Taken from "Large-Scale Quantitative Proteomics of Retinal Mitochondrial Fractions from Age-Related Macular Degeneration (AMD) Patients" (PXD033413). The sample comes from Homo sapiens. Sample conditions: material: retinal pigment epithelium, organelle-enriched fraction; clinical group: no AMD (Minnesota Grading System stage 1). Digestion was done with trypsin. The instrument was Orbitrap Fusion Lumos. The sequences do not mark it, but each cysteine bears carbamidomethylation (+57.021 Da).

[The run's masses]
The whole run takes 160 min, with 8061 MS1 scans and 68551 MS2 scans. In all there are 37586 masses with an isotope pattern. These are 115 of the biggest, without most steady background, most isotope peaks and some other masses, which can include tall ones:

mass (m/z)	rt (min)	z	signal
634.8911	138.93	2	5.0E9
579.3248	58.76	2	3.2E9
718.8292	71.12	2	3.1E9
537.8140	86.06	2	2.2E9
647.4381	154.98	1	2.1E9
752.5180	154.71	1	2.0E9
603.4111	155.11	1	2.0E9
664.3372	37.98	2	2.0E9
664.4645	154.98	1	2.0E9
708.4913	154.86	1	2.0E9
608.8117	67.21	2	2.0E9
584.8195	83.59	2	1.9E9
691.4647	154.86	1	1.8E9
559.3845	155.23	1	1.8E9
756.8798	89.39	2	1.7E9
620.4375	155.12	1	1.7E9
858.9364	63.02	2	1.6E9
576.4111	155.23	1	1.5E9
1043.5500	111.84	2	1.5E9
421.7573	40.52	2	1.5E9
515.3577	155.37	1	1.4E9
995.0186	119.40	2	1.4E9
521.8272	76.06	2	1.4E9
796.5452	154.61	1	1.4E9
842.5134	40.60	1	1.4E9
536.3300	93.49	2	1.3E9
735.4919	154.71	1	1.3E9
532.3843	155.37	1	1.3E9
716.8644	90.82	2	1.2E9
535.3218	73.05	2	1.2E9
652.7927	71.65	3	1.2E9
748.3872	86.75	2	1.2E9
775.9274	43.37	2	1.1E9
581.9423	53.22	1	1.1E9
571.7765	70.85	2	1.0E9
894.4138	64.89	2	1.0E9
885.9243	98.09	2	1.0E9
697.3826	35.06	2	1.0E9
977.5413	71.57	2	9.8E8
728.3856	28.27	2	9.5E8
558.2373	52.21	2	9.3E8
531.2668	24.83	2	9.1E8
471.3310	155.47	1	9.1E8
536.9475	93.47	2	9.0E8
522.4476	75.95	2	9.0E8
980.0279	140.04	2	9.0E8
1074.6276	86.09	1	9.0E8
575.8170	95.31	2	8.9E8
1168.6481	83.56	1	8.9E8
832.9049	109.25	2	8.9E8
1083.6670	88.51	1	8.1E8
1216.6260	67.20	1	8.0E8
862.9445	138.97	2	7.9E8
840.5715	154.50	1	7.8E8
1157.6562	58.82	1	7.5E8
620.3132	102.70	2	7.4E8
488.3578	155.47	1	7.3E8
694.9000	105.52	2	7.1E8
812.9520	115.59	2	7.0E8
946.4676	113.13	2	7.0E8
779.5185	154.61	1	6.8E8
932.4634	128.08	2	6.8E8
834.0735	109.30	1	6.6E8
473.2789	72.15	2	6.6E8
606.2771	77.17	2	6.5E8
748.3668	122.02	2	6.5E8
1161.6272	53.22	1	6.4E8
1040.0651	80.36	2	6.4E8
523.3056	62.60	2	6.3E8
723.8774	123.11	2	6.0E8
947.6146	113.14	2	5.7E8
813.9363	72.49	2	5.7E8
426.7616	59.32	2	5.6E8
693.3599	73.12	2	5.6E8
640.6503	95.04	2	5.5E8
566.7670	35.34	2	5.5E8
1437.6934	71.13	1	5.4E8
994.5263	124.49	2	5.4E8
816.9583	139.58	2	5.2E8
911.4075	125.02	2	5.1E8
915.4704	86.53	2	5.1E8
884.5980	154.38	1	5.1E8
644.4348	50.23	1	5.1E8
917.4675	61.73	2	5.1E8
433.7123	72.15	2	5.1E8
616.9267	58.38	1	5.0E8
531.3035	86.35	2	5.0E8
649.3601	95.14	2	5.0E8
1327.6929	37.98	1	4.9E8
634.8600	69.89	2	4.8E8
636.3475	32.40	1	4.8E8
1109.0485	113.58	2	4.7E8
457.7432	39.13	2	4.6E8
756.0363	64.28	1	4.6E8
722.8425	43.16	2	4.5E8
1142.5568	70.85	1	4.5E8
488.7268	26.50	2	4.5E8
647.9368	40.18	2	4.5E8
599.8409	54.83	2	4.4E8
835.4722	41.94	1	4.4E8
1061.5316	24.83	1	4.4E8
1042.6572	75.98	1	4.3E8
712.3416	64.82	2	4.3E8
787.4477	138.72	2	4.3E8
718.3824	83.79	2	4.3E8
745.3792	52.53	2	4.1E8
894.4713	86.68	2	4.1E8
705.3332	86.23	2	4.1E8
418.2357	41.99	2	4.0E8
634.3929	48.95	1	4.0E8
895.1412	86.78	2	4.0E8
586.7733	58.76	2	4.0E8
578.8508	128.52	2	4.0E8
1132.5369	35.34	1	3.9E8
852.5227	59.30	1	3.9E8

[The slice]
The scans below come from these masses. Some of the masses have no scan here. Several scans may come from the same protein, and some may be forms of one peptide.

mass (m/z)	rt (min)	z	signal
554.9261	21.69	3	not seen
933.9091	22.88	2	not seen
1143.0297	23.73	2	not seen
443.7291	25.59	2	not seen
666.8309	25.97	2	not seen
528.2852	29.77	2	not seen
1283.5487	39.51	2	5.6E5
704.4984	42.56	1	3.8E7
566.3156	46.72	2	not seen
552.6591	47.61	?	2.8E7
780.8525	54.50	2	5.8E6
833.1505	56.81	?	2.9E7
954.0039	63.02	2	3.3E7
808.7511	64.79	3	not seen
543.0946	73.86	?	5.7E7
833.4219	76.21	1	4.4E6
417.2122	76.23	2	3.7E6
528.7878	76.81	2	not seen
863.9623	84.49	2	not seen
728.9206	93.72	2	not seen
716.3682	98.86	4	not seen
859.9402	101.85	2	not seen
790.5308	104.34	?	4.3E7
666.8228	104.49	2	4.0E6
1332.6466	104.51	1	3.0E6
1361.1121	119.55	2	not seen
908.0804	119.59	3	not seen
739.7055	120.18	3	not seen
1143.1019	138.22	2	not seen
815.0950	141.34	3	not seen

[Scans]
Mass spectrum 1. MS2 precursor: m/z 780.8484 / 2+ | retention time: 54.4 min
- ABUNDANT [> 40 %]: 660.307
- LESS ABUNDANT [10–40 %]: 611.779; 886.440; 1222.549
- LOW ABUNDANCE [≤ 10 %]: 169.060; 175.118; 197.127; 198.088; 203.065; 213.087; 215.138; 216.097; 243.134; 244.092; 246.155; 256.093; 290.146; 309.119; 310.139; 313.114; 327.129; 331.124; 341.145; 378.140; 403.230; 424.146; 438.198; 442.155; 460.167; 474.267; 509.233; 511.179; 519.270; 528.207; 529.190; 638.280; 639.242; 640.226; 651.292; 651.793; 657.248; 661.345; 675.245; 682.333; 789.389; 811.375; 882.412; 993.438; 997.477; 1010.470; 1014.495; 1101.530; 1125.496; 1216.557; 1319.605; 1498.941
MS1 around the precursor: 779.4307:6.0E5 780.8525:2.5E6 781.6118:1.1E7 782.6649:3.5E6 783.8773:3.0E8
Call: EGGTDSQPEWALDR
Match probability: 99%
Next best: none in contention
Source protein: Transmembrane prolyl 4-hydroxylase (P4HTM, Q9NXG6)
Fragment annotation: y1 = 175.118, y2 = 290.146, y3 = 403.230, y4 = 474.267, y6 = 789.389, y7 = 886.440, y8 = 1014.495, y9 = 1101.530, y10 = 1216.557, b3 = 244.092, b5 = 460.167, y8-NH3 = 997.477, b2-H2O = 169.060, b4-H2O = 327.129, b5-H2O = 442.155, b6-H2O = 529.190, b7-H2O = 657.248, a3 = 216.097, internal-DSQ-H2O = 313.114, internal-DSQ = 331.124
Likely co-fragmented peptide: ELPPDQAEYCIAR (2+, m/z 781.37): b2 = 243.134, y2 = 246.155, y4 = 519.270, y5 = 682.333, y6 = 811.375, y7 = 882.412, y8 = 1010.470, y9 = 1125.496, y10 = 1222.549, y11 = 1319.605

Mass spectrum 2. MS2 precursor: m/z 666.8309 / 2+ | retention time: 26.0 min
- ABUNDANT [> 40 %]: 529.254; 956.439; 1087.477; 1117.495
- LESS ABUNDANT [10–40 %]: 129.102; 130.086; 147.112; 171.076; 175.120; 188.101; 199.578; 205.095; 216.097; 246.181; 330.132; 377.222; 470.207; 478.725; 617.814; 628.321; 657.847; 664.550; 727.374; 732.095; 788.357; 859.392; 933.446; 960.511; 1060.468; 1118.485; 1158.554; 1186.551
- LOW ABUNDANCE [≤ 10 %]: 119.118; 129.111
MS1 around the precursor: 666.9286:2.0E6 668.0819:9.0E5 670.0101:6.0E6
Call: VLRGDADNDMVK
Match probability: 90%
Next best: none in contention
Source protein: ATP-binding cassette sub-family A member 2 (ABCA2, Q9BZC7)
Fragment annotation: y1 = 147.112, y2 = 246.181, y3 = 377.222, b7 = 727.374, b9 = 956.439, b9++ = 478.725, b10 = 1087.477, b11 = 1186.551, y1-H2O = 129.102, y1-NH3 = 130.086, b9-NH3++ = 470.207, a11 = 1158.554

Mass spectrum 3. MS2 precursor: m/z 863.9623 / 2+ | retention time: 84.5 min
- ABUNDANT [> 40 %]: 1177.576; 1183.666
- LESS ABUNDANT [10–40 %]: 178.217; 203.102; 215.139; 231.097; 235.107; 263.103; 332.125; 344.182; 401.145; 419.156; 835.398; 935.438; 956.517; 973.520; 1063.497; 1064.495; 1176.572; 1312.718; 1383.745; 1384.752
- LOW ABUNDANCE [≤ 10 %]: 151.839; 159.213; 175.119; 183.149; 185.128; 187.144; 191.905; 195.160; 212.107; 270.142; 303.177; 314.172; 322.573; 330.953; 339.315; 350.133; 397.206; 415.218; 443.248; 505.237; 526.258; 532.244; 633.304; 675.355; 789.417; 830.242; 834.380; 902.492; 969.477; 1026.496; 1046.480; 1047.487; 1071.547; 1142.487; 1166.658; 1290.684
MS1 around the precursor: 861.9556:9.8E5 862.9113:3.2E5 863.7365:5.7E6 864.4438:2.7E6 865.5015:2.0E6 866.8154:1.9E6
Call: TELAEPIAIRPTSETV
Match probability: 99%
Next best: none in contention
Source protein: Bifunctional glutamate/proline--tRNA ligase (EPRS1, P07814)
Fragment annotation: y6 = 633.304, y7 = 789.417, y8 = 902.492, y9 = 973.520, y11 = 1183.666, y12 = 1312.718, y13 = 1383.745, b2 = 231.097, b3 = 344.182, b4 = 415.218, y9-NH3 = 956.517, b4-H2O = 397.206, b5-H2O = 526.258, a2 = 203.102, internal-ELA = 314.172, y13 13C = 1384.752

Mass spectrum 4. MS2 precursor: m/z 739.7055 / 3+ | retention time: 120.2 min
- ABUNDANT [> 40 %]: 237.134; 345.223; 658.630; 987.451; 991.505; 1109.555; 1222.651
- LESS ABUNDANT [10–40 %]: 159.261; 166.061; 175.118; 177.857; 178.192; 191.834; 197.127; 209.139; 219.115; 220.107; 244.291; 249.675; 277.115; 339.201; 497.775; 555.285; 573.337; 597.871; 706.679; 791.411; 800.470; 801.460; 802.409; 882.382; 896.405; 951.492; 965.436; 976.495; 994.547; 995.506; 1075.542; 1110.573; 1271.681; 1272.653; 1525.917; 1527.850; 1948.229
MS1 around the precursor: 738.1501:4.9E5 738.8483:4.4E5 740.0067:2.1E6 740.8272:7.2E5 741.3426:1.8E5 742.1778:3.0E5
Call: VHNGMDDLILDGHNILDGLR
Match probability: 90%
Next best: none in contention
Source protein: Golgi SNAP receptor complex member 2 (GOSR2, O14653)
Fragment annotation: y1 = 175.118, y3 = 345.223, y5 = 573.337, y7 = 800.470, y9 = 994.547, y9++ = 497.775, y10 = 1109.555, y10++ = 555.285, y11 = 1222.651, y19+++ = 706.679, b2 = 237.134, b8 = 882.382, a2 = 209.139

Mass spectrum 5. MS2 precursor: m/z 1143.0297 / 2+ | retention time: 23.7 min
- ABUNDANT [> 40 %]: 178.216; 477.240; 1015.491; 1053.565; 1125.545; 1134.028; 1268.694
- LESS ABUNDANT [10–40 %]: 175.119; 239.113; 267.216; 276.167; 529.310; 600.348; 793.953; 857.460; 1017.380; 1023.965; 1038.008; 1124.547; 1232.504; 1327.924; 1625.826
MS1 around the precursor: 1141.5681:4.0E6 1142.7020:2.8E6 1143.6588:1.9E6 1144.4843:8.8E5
Call: HTSCSSAGNDSKPVQEAPSVAR
Match probability: 90%
Next best: none in contention
Source protein: Stromal interaction molecule 2 (STIM2, Q9P246)
Fragment annotation: y1 = 175.119, y5 = 529.310, y6 = 600.348, y8 = 857.460, y10 = 1053.565, y12 = 1268.694, y16 = 1625.826, y20++ = 1023.965, b2 = 239.113, b10 = 1017.380, b12 = 1232.504, prec-H2O++ = 1134.028

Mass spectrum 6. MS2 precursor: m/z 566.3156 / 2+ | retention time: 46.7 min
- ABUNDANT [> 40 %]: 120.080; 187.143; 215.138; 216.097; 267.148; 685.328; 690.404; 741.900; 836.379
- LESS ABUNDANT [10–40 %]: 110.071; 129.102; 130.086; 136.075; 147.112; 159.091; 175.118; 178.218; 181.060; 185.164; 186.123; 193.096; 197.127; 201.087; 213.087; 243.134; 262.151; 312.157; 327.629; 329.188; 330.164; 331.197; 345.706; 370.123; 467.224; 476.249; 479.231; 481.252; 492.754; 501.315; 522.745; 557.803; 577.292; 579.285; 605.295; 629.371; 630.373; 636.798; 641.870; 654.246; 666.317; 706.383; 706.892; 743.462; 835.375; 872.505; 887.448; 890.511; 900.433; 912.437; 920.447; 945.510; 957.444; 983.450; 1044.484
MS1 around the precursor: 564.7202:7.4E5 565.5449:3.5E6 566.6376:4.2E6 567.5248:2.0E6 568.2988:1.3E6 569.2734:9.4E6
Call: not identified

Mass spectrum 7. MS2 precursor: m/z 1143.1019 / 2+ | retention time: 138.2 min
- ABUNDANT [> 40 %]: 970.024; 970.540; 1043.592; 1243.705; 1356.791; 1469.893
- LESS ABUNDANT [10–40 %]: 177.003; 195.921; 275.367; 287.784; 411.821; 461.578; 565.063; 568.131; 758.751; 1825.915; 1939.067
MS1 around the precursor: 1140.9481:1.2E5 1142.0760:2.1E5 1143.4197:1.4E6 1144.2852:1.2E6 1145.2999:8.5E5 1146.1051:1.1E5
Call: TTGSPENEILTVHYLLEQIK
Match probability: 90%
Next best: none in contention
Source protein: Endoplasmic reticulum metallopeptidase 1 (ERMP1, Q7Z2K6)
Fragment annotation: y8 = 1043.592, y10 = 1243.705, y11 = 1356.791, y12 = 1469.893, y16 = 1939.067, y16++ = 970.024

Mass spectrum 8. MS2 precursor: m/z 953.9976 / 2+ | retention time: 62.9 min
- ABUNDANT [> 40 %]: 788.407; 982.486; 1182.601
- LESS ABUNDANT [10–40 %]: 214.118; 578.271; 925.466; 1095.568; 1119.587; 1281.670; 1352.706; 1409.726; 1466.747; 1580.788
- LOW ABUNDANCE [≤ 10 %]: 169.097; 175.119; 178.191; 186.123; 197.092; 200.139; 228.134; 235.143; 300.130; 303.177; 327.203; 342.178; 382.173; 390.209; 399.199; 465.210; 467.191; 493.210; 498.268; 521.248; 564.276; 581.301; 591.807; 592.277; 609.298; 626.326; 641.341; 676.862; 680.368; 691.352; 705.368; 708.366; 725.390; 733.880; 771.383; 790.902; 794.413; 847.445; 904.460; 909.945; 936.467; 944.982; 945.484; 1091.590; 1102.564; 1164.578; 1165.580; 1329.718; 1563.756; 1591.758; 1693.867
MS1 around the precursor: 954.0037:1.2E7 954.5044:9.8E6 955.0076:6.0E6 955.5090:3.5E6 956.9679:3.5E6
Call: VNINGGAVSLGHPIGMSGAR
Match probability: 99%
Next best: none in contention
Source protein: Acetyl-CoA acetyltransferase, mitochondrial (ACAT1, P24752)
Fragment annotation: y1 = 175.119, y3 = 303.177, y4 = 390.209, y5 = 521.248, y6 = 578.271, y7 = 691.352, y8 = 788.407, y9 = 925.466, y10 = 982.486, y11 = 1095.568, y12 = 1182.601, y12++ = 591.807, y13 = 1281.670, y13++ = 641.341, y14 = 1352.706, y14++ = 676.862, y15 = 1409.726, y15++ = 705.368, y16 = 1466.747, y16++ = 733.880, y17 = 1580.788, y17++ = 790.902, y18 = 1693.867, y18++ = 847.445, y19++ = 904.460, b2 = 214.118, b3 = 327.203, b5 = 498.268, b7 = 626.326, b8 = 725.390, b12 = 1119.587, b14 = 1329.718, y8-NH3 = 771.383, y12-H2O = 1164.578, y12-NH3 = 1165.580, y17-NH3 = 1563.756, b2-NH3 = 197.092, b7-NH3 = 609.298, b8-NH3 = 708.366, b9-H2O = 794.413, b12-NH3 = 1102.564, a2 = 186.123, a12 = 1091.590, prec-H2O++ = 944.982, prec-NH3++ = 945.484, internal-NI-CO = 200.139, internal-NI = 228.134, internal-NGGA = 300.130, internal-NIN = 342.178, internal-NING = 399.199

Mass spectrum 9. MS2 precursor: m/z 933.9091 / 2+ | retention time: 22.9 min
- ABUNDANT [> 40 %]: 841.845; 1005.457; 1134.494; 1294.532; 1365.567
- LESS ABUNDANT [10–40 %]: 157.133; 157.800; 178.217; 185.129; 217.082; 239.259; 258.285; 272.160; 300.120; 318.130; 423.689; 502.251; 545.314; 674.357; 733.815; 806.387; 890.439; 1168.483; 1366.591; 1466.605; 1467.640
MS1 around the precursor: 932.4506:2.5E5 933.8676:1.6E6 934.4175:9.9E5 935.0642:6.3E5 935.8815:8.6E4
Call: ALSETACEDSEENKQR
Match probability: 99%
Next best: none in contention
Source protein: Volume-regulated anion channel subunit LRRC8D (LRRC8D, Q7L1W4)
Fragment annotation: y4 = 545.314, y5 = 674.357, y7 = 890.439, y8 = 1005.457, y9 = 1134.494, y10 = 1294.532, y11 = 1365.567, y12 = 1466.605, y12++ = 733.815, y14++ = 841.845, b2 = 185.129, b3 = 272.160, b5 = 502.251, a2 = 157.133, internal-SE = 217.082, internal-SET-H2O = 300.120, internal-SET = 318.130

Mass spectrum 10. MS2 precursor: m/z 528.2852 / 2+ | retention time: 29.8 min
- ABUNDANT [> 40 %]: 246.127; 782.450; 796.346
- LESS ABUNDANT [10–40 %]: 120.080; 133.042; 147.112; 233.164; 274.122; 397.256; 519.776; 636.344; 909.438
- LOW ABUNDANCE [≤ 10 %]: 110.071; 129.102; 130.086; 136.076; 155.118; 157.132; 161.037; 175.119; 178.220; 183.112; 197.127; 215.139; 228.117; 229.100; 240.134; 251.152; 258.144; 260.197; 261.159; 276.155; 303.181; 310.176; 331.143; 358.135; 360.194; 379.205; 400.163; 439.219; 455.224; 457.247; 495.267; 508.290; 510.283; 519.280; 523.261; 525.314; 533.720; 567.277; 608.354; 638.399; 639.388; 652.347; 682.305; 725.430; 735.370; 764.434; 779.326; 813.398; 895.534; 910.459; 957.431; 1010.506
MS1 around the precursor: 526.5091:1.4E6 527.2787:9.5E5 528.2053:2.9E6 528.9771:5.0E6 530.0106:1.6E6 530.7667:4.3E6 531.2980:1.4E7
Call: CLGSIQHLK
Match probability: 95%
Next best: none in contention
Source protein: ATP-binding cassette sub-family A member 2 (ABCA2, Q9BZC7) (or a close relative)
Fragment annotation: y1 = 147.112, y2 = 260.197, y3 = 397.256, y4 = 525.314, y5 = 638.399, y6 = 725.430, y7 = 782.450, y8 = 895.534, b2 = 274.122, b3 = 331.143, y1-H2O = 129.102, y1-NH3 = 130.086, y4-NH3 = 508.290, y7-H2O = 764.434, b4-H2O = 400.163, a1 = 133.042, a2 = 246.127, prec-H2O++ = 519.280, prec-NH3++ = 519.776, internal-LGS-H2O = 240.134, internal-HL = 251.152, internal-LGS = 258.144, internal-IQH = 379.205, imm(H) = 110.071

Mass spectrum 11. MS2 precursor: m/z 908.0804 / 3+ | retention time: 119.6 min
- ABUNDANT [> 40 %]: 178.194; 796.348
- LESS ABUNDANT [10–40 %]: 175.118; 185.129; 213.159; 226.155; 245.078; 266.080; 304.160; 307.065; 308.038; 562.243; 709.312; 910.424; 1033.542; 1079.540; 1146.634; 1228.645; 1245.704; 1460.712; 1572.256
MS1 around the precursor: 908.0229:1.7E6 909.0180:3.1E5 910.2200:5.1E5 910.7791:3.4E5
Call: ALVADEPEDLDTEDEGLISFEEER as its M+1 isotope
Match probability: 90%
Next best: none in contention
Source protein: ATP-binding cassette sub-family A member 2 (ABCA2, Q9BZC7)
Fragment annotation: y1 = 175.118, y2 = 304.160, y4 = 562.243, y5 = 709.312, y6 = 796.348, y9 = 1079.540, b2 = 185.129, internal-LV = 213.159, internal-DE = 245.078

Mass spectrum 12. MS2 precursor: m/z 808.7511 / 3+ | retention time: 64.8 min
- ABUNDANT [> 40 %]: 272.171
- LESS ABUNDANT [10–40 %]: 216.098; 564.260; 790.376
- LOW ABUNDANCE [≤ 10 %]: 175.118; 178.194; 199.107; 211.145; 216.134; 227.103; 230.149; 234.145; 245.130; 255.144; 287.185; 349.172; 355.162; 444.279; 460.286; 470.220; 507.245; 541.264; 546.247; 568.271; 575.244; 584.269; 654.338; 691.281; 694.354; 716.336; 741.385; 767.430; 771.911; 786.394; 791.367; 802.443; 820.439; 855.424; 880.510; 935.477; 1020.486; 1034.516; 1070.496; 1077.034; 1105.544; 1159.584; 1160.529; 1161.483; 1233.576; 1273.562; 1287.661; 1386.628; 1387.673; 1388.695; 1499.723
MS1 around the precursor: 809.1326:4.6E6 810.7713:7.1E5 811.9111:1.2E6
Call: IPEQSVLLLHACAHNPTGVDPR
Match probability: 90%
Next best: none in contention
Source protein: Aspartate aminotransferase, mitochondrial (GOT2, P00505)
Fragment annotation: y1 = 175.118, y2 = 272.171, y7 = 741.385, y8 = 855.424, y13++ = 716.336, y17++ = 935.477, b2 = 211.145, b6 = 654.338, b7 = 767.430, b8 = 880.510, b20++ = 1077.034, y2-NH3 = 255.144, y19-NH3++ = 1034.516, internal-PT = 199.107, internal-QS = 216.098, internal-PE = 227.103, internal-PEQ = 355.162, internal-PTGVD = 470.220

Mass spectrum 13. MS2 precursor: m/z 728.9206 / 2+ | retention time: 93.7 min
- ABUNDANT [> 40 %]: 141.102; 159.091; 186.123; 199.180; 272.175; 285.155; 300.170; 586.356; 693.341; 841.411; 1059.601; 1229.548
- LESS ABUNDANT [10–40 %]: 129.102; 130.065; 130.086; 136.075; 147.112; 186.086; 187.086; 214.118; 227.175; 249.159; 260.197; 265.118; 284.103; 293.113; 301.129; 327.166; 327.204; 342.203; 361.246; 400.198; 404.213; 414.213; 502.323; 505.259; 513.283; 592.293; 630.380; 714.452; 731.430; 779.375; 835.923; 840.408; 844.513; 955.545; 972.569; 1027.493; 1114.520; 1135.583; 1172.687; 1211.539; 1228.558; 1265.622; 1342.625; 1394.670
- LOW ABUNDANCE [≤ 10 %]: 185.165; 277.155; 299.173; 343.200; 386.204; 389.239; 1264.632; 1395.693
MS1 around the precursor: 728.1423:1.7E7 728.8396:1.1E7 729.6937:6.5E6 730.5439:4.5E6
Call: VGQLSQLTQLELK
Match probability: 99%
Next best: none in contention
Source protein: Volume-regulated anion channel subunit LRRC8D (LRRC8D, Q7L1W4)
Fragment annotation: y1 = 147.112, y2 = 260.197, y3 = 389.239, y4 = 502.323, y5 = 630.380, y6 = 731.430, y7 = 844.513, y8 = 972.569, y9 = 1059.601, y10 = 1172.687, b3 = 285.155, y1-NH3 = 130.086, y8-NH3 = 955.545, a2 = 129.102, internal-GQL = 299.173, internal-QLT = 343.200, internal-GQLS = 386.204
Likely co-fragmented peptide: LLDSWFTSTQEK (2+, m/z 727.86): b2 = 227.175, b3 = 342.203, y3 = 404.213, y4 = 505.259, y5 = 592.293, y6 = 693.341, y7 = 840.408

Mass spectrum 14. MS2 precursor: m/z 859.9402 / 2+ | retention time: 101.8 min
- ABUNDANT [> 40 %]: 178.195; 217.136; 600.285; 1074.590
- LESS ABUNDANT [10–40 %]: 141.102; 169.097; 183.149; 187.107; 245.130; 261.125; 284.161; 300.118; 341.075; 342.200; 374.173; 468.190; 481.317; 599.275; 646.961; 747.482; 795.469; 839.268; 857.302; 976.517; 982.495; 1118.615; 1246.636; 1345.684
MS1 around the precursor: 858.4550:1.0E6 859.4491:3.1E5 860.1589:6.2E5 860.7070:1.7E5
Call: MLEVGDPDDLAFLRK
Match probability: 90%
Next best: none in contention
Source protein: Mannosyl-oligosaccharide glucosidase (MOGS, Q13724)
Fragment annotation: y6 = 747.482, y9 = 1074.590, y11 = 1246.636, b2 = 245.130, b3 = 374.173, a2 = 217.136, internal-LEV = 342.200

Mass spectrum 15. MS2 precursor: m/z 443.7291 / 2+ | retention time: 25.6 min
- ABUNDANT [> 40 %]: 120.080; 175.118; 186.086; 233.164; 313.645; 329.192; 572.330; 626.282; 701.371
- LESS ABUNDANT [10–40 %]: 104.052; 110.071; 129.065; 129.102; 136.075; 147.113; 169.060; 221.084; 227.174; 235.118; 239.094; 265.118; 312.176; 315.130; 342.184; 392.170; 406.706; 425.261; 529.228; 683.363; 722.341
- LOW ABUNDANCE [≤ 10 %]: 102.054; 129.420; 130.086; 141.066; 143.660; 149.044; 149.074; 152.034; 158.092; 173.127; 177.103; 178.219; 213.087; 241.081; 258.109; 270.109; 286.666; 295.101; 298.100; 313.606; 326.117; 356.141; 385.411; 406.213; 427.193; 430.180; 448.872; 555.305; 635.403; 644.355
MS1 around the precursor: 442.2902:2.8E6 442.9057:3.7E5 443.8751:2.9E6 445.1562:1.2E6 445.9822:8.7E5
Call: GQEFLHR
Match probability: 99%
Next best: none in contention
Source protein: ATP-binding cassette sub-family C member 5 (ABCC5, O15440)
Fragment annotation: y1 = 175.118, y2 = 312.176, y3 = 425.261, y4 = 572.330, y4++ = 286.666, y5 = 701.371, b2 = 186.086, b3 = 315.130, y4-NH3 = 555.305, y5-H2O = 683.363, y5-H2O++ = 342.184, y6-H2O++ = 406.213, y6-NH3++ = 406.706, b2-NH3 = 169.060, b3-NH3 = 298.100, a2 = 158.092, internal-QE = 258.109, imm(E) = 102.054, imm(H) = 110.071, imm(F) = 120.080

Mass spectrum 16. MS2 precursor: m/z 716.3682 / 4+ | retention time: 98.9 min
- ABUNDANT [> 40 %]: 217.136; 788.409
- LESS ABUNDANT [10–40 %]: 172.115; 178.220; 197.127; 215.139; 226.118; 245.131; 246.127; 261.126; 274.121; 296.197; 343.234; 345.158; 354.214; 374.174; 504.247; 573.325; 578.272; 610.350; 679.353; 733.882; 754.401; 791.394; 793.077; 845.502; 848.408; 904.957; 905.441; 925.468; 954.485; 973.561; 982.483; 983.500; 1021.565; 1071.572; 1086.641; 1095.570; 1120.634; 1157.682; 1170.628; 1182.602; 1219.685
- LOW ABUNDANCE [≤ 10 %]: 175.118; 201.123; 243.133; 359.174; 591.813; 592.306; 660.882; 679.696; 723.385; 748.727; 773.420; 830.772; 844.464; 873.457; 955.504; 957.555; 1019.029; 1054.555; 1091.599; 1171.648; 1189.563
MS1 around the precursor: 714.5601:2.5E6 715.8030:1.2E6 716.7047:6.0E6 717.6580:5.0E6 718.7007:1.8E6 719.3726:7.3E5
Relative to scan 8, the neutral mass is about 955.46 Da heavier. The peaks in common include scan 8's y6, y8, y9, y10, y11, y12, y12++ and y16++.
Call: MLEIDPQKVNIN[Deamidated]GGAVSLGHPIGMSGAR
Match probability: 95%
Next best: none in contention
Source protein: Acetyl-CoA acetyltransferase, mitochondrial (ACAT1, P24752)
Fragment annotation: y1 = 175.118, y5++ = 261.126, y6 = 578.272, y8 = 788.409, y9 = 925.468, y10 = 982.483, y11 = 1095.570, y12 = 1182.602, y12++ = 591.813, y16++ = 733.882, y19++ = 904.957, y20++ = 954.485, y21+++ = 679.353, y23+++ = 754.401, y26+++ = 873.457, b2 = 245.131, b3 = 374.174, b8 = 955.504, b9 = 1054.555, b15++ = 791.394, a2 = 217.136, internal-SL = 201.123, internal-LE-CO = 215.139, internal-PQ = 226.118, internal-LE = 243.133, internal-PQK = 354.214

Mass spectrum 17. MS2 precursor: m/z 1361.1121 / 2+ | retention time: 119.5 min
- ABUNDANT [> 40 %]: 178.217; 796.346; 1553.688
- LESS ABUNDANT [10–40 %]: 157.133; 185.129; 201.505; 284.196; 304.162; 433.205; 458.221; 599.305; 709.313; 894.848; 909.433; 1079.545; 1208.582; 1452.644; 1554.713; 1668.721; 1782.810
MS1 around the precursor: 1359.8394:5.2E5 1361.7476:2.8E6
Call: ALVADEPEDLDTEDEGLISFEEER
Match probability: 99%
Next best: none in contention
Source protein: ATP-binding cassette sub-family A member 2 (ABCA2, Q9BZC7)
Fragment annotation: y2 = 304.162, y3 = 433.205, y5 = 709.313, y6 = 796.346, y7 = 909.433, y9 = 1079.545, y10 = 1208.582, y12 = 1452.644, y13 = 1553.688, y14 = 1668.721, b2 = 185.129, b3 = 284.196, b6 = 599.305, a2 = 157.133

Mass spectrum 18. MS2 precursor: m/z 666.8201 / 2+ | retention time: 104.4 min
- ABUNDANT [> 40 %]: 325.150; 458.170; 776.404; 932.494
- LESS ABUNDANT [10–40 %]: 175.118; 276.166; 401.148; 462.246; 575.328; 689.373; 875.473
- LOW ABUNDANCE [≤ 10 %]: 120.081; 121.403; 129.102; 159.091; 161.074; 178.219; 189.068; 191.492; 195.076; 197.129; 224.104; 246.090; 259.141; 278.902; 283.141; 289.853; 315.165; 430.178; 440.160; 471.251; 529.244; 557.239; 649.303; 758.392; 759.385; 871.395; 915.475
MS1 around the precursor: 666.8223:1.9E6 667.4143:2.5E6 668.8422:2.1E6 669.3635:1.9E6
Call: [Gln->pyro-Glu]-QTGMGVSNLWTR
Match probability: 99%
Next best: none in contention
Source protein: Organic anion transporter 3 (SLC22A8, Q8TCC7)
Fragment annotation: y1 = 175.118, y2 = 276.166, y3 = 462.246, y4 = 575.328, y5 = 689.373, y6 = 776.404, y7 = 875.473, y8 = 932.494, b4 = 401.148, b5 = 458.170, b6 = 557.239, b9 = 871.395, y2-NH3 = 259.141, y6-H2O = 758.392, y6-NH3 = 759.385, y8-NH3 = 915.475, b2-H2O = 195.076, b5-H2O = 440.160, a5 = 430.178, a6 = 529.244, internal-GM-CO = 161.074, internal-GM = 189.068, internal-GMG = 246.090, internal-SNL = 315.165, imm(W) = 159.091

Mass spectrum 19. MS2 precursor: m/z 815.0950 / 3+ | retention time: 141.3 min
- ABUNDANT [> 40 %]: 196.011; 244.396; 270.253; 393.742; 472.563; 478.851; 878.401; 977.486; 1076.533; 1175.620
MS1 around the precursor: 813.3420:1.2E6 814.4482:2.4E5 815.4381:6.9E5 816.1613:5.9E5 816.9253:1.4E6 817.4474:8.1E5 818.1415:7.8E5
Call: GLLCGLGAGVAEAVVVVCPMETIK
Match probability: 60%
Next best: none in contention
Source protein: Tricarboxylate transport protein, mitochondrial (SLC25A1, P53007), if the peptide is right
Fragment annotation: y7 = 878.401, y8 = 977.486, y9 = 1076.533, y10 = 1175.620

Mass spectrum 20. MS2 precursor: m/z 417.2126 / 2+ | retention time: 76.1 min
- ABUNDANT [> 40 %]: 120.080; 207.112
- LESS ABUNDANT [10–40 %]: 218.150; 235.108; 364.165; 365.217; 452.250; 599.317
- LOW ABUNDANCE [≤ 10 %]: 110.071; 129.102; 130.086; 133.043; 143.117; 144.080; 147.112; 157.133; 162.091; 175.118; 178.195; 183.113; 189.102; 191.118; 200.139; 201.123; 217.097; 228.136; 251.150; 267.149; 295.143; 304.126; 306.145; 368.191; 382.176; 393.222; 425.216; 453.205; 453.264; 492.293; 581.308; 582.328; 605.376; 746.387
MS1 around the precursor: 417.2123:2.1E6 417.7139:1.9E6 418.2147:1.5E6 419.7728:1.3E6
Call: SFFSFAK
Match probability: 99%
Next best: none in contention
Source protein: Synaptic vesicle membrane protein VAT-1 homolog-like (VAT1L, Q9HCJ6)
Fragment annotation: y1 = 147.112, y2 = 218.150, y3 = 365.217, y4 = 452.250, y5 = 599.317, y6 = 746.387, b2 = 235.108, b3 = 382.176, y1-H2O = 129.102, y1-NH3 = 130.086, y2-H2O = 200.139, y2-NH3 = 201.123, y5-H2O = 581.308, b2-H2O = 217.097, b3-H2O = 364.165, a2 = 207.112, internal-FF-CO = 267.149, internal-FF = 295.143, internal-SFA = 306.145, imm(F) = 120.080

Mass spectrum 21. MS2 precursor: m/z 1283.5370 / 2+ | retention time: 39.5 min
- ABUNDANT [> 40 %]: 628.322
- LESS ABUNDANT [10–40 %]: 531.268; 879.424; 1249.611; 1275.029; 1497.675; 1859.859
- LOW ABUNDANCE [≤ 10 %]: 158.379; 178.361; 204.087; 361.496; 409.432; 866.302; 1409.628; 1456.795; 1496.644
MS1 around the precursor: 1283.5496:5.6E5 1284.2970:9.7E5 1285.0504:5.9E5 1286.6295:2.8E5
Call: CTCSAQGTGFSCPSSVGGHPPQMR
Match probability: 90%
Next best: none in contention
Source protein: ATP-binding cassette sub-family A member 2 (ABCA2, Q9BZC7)
Fragment annotation: y4 = 531.268, y5 = 628.322, y8 = 879.424, y12 = 1249.611, y13 = 1409.628, y14 = 1496.644, b8 = 866.302, prec-NH3++ = 1275.029

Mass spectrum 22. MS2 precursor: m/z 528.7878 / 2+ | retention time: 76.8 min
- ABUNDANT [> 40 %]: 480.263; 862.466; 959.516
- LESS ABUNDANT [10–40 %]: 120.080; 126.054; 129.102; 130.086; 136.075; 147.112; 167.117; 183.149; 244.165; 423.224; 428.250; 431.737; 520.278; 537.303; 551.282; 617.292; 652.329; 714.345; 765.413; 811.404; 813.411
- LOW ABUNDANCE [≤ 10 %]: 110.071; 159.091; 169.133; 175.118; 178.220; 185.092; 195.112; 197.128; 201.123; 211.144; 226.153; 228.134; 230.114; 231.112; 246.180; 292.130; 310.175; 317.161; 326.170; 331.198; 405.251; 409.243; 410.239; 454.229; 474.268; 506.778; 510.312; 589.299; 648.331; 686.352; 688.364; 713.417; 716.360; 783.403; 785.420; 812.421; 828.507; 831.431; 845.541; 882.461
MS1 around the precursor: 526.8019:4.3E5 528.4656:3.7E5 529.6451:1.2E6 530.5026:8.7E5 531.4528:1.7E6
Call: PPPLDQYVK
Match probability: 99%
Next best: none in contention
Source protein: Putative lipid scramblase CLPTM1 (CLPTM1, O96005)
Fragment annotation: y1 = 147.112, y2 = 246.180, y3 = 409.243, y4 = 537.303, y5 = 652.329, y6 = 765.413, y7 = 862.466, y7++ = 431.737, y8 = 959.516, y8++ = 480.263, b2 = 195.112, b4 = 405.251, b5 = 520.278, b6 = 648.331, b7 = 811.404, y1-H2O = 129.102, y1-NH3 = 130.086, y7-NH3++ = 423.224, a2 = 167.117, a7 = 783.403, internal-PL-CO = 183.149, internal-PL = 211.144, internal-QY = 292.130, internal-PLD = 326.170, internal-PLDQ = 454.229, internal-PPLDQ = 551.282, internal-PLDQY = 617.292, internal-PPLDQY = 714.345, internal-PLDQYV = 716.360, imm(Y) = 136.075

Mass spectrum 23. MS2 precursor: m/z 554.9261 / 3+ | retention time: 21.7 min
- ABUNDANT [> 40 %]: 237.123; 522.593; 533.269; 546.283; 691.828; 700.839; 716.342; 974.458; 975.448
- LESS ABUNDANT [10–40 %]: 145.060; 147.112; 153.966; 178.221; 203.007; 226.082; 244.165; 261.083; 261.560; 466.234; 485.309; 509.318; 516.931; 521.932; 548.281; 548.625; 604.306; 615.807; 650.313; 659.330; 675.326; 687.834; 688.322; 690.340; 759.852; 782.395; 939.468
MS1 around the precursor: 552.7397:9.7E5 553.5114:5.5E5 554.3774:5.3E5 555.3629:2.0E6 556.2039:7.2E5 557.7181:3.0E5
Call: GSSGGSGAKPSDAASEAAR
Match probability: 90%
Next best: none in contention
Source protein: Eukaryotic translation initiation factor 4 gamma 1 (EIF4G1, Q04637)
Fragment annotation: y5 = 533.269, y6 = 604.306, y10 = 974.458, y13++ = 615.807, y14++ = 659.330, y15++ = 687.834, y16++ = 716.342, y17++ = 759.852, b2 = 145.060, y14-H2O++ = 650.313

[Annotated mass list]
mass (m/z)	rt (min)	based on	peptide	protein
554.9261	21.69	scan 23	GSSGGSGAKPSDAASEAAR	EIF4G1
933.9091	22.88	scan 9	ALSETACEDSEENKQR	LRRC8D
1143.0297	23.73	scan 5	HTSCSSAGNDSKPVQEAPSVAR	STIM2
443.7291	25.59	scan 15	GQEFLHR	ABCC5
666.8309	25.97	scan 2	VLRGDADNDMVK	ABCA2
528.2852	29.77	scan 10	CLGSIQHLK	ABCA2 (or a close relative)
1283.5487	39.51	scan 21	CTCSAQGTGFSCPSSVGGHPPQMR	ABCA2
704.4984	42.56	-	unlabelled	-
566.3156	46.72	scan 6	unlabelled	-
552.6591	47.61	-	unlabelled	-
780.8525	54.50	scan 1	EGGTDSQPEWALDR	P4HTM
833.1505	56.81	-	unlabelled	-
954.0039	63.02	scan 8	VNINGGAVSLGHPIGMSGAR	ACAT1
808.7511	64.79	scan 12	IPEQSVLLLHACAHNPTGVDPR	GOT2
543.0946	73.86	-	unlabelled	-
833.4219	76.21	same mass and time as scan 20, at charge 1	SFFSFAK	VAT1L
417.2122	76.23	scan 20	SFFSFAK	VAT1L
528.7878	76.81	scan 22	PPPLDQYVK	CLPTM1
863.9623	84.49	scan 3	TELAEPIAIRPTSETV	EPRS1
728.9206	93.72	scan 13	VGQLSQLTQLELK	LRRC8D
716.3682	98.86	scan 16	MLEIDPQKVNIN[Deamidated]GGAVSLGHPIGMSGAR	ACAT1
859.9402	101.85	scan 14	MLEVGDPDDLAFLRK	MOGS
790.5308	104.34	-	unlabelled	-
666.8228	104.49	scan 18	[Gln->pyro-Glu]-QTGMGVSNLWTR	SLC22A8
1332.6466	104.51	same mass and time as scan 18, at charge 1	[Gln->pyro-Glu]-QTGMGVSNLWTR	SLC22A8
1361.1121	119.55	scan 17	ALVADEPEDLDTEDEGLISFEEER	ABCA2
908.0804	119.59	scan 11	ALVADEPEDLDTEDEGLISFEEER as its M+1 isotope	ABCA2
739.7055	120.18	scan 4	VHNGMDDLILDGHNILDGLR	GOSR2
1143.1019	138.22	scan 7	TTGSPENEILTVHYLLEQIK	ERMP1
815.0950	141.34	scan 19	GLLCGLGAGVAEAVVVVCPMETIK (uncertain)	SLC25A1, if the peptide is right

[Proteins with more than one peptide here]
- Scans 2, 10, 11, 17 and 21: 4 peptides of ATP-binding cassette sub-family A member 2 (ABCA2, Q9BZC7). These scans cover residues 1640-1663, 2040-2051, 2265-2273 and 2401-2424 of its 2435 residues. 1 of the peptides could also come from a close relative.
- Scans 8 and 16: 2 peptides of Acetyl-CoA acetyltransferase, mitochondrial (ACAT1, P24752). These scans cover residues 366-393 of its 427 residues.
- Scans 9 and 13: 2 peptides of Volume-regulated anion channel subunit LRRC8D (LRRC8D, Q7L1W4). These scans cover residues 212-227 and 794-806 of its 858 residues.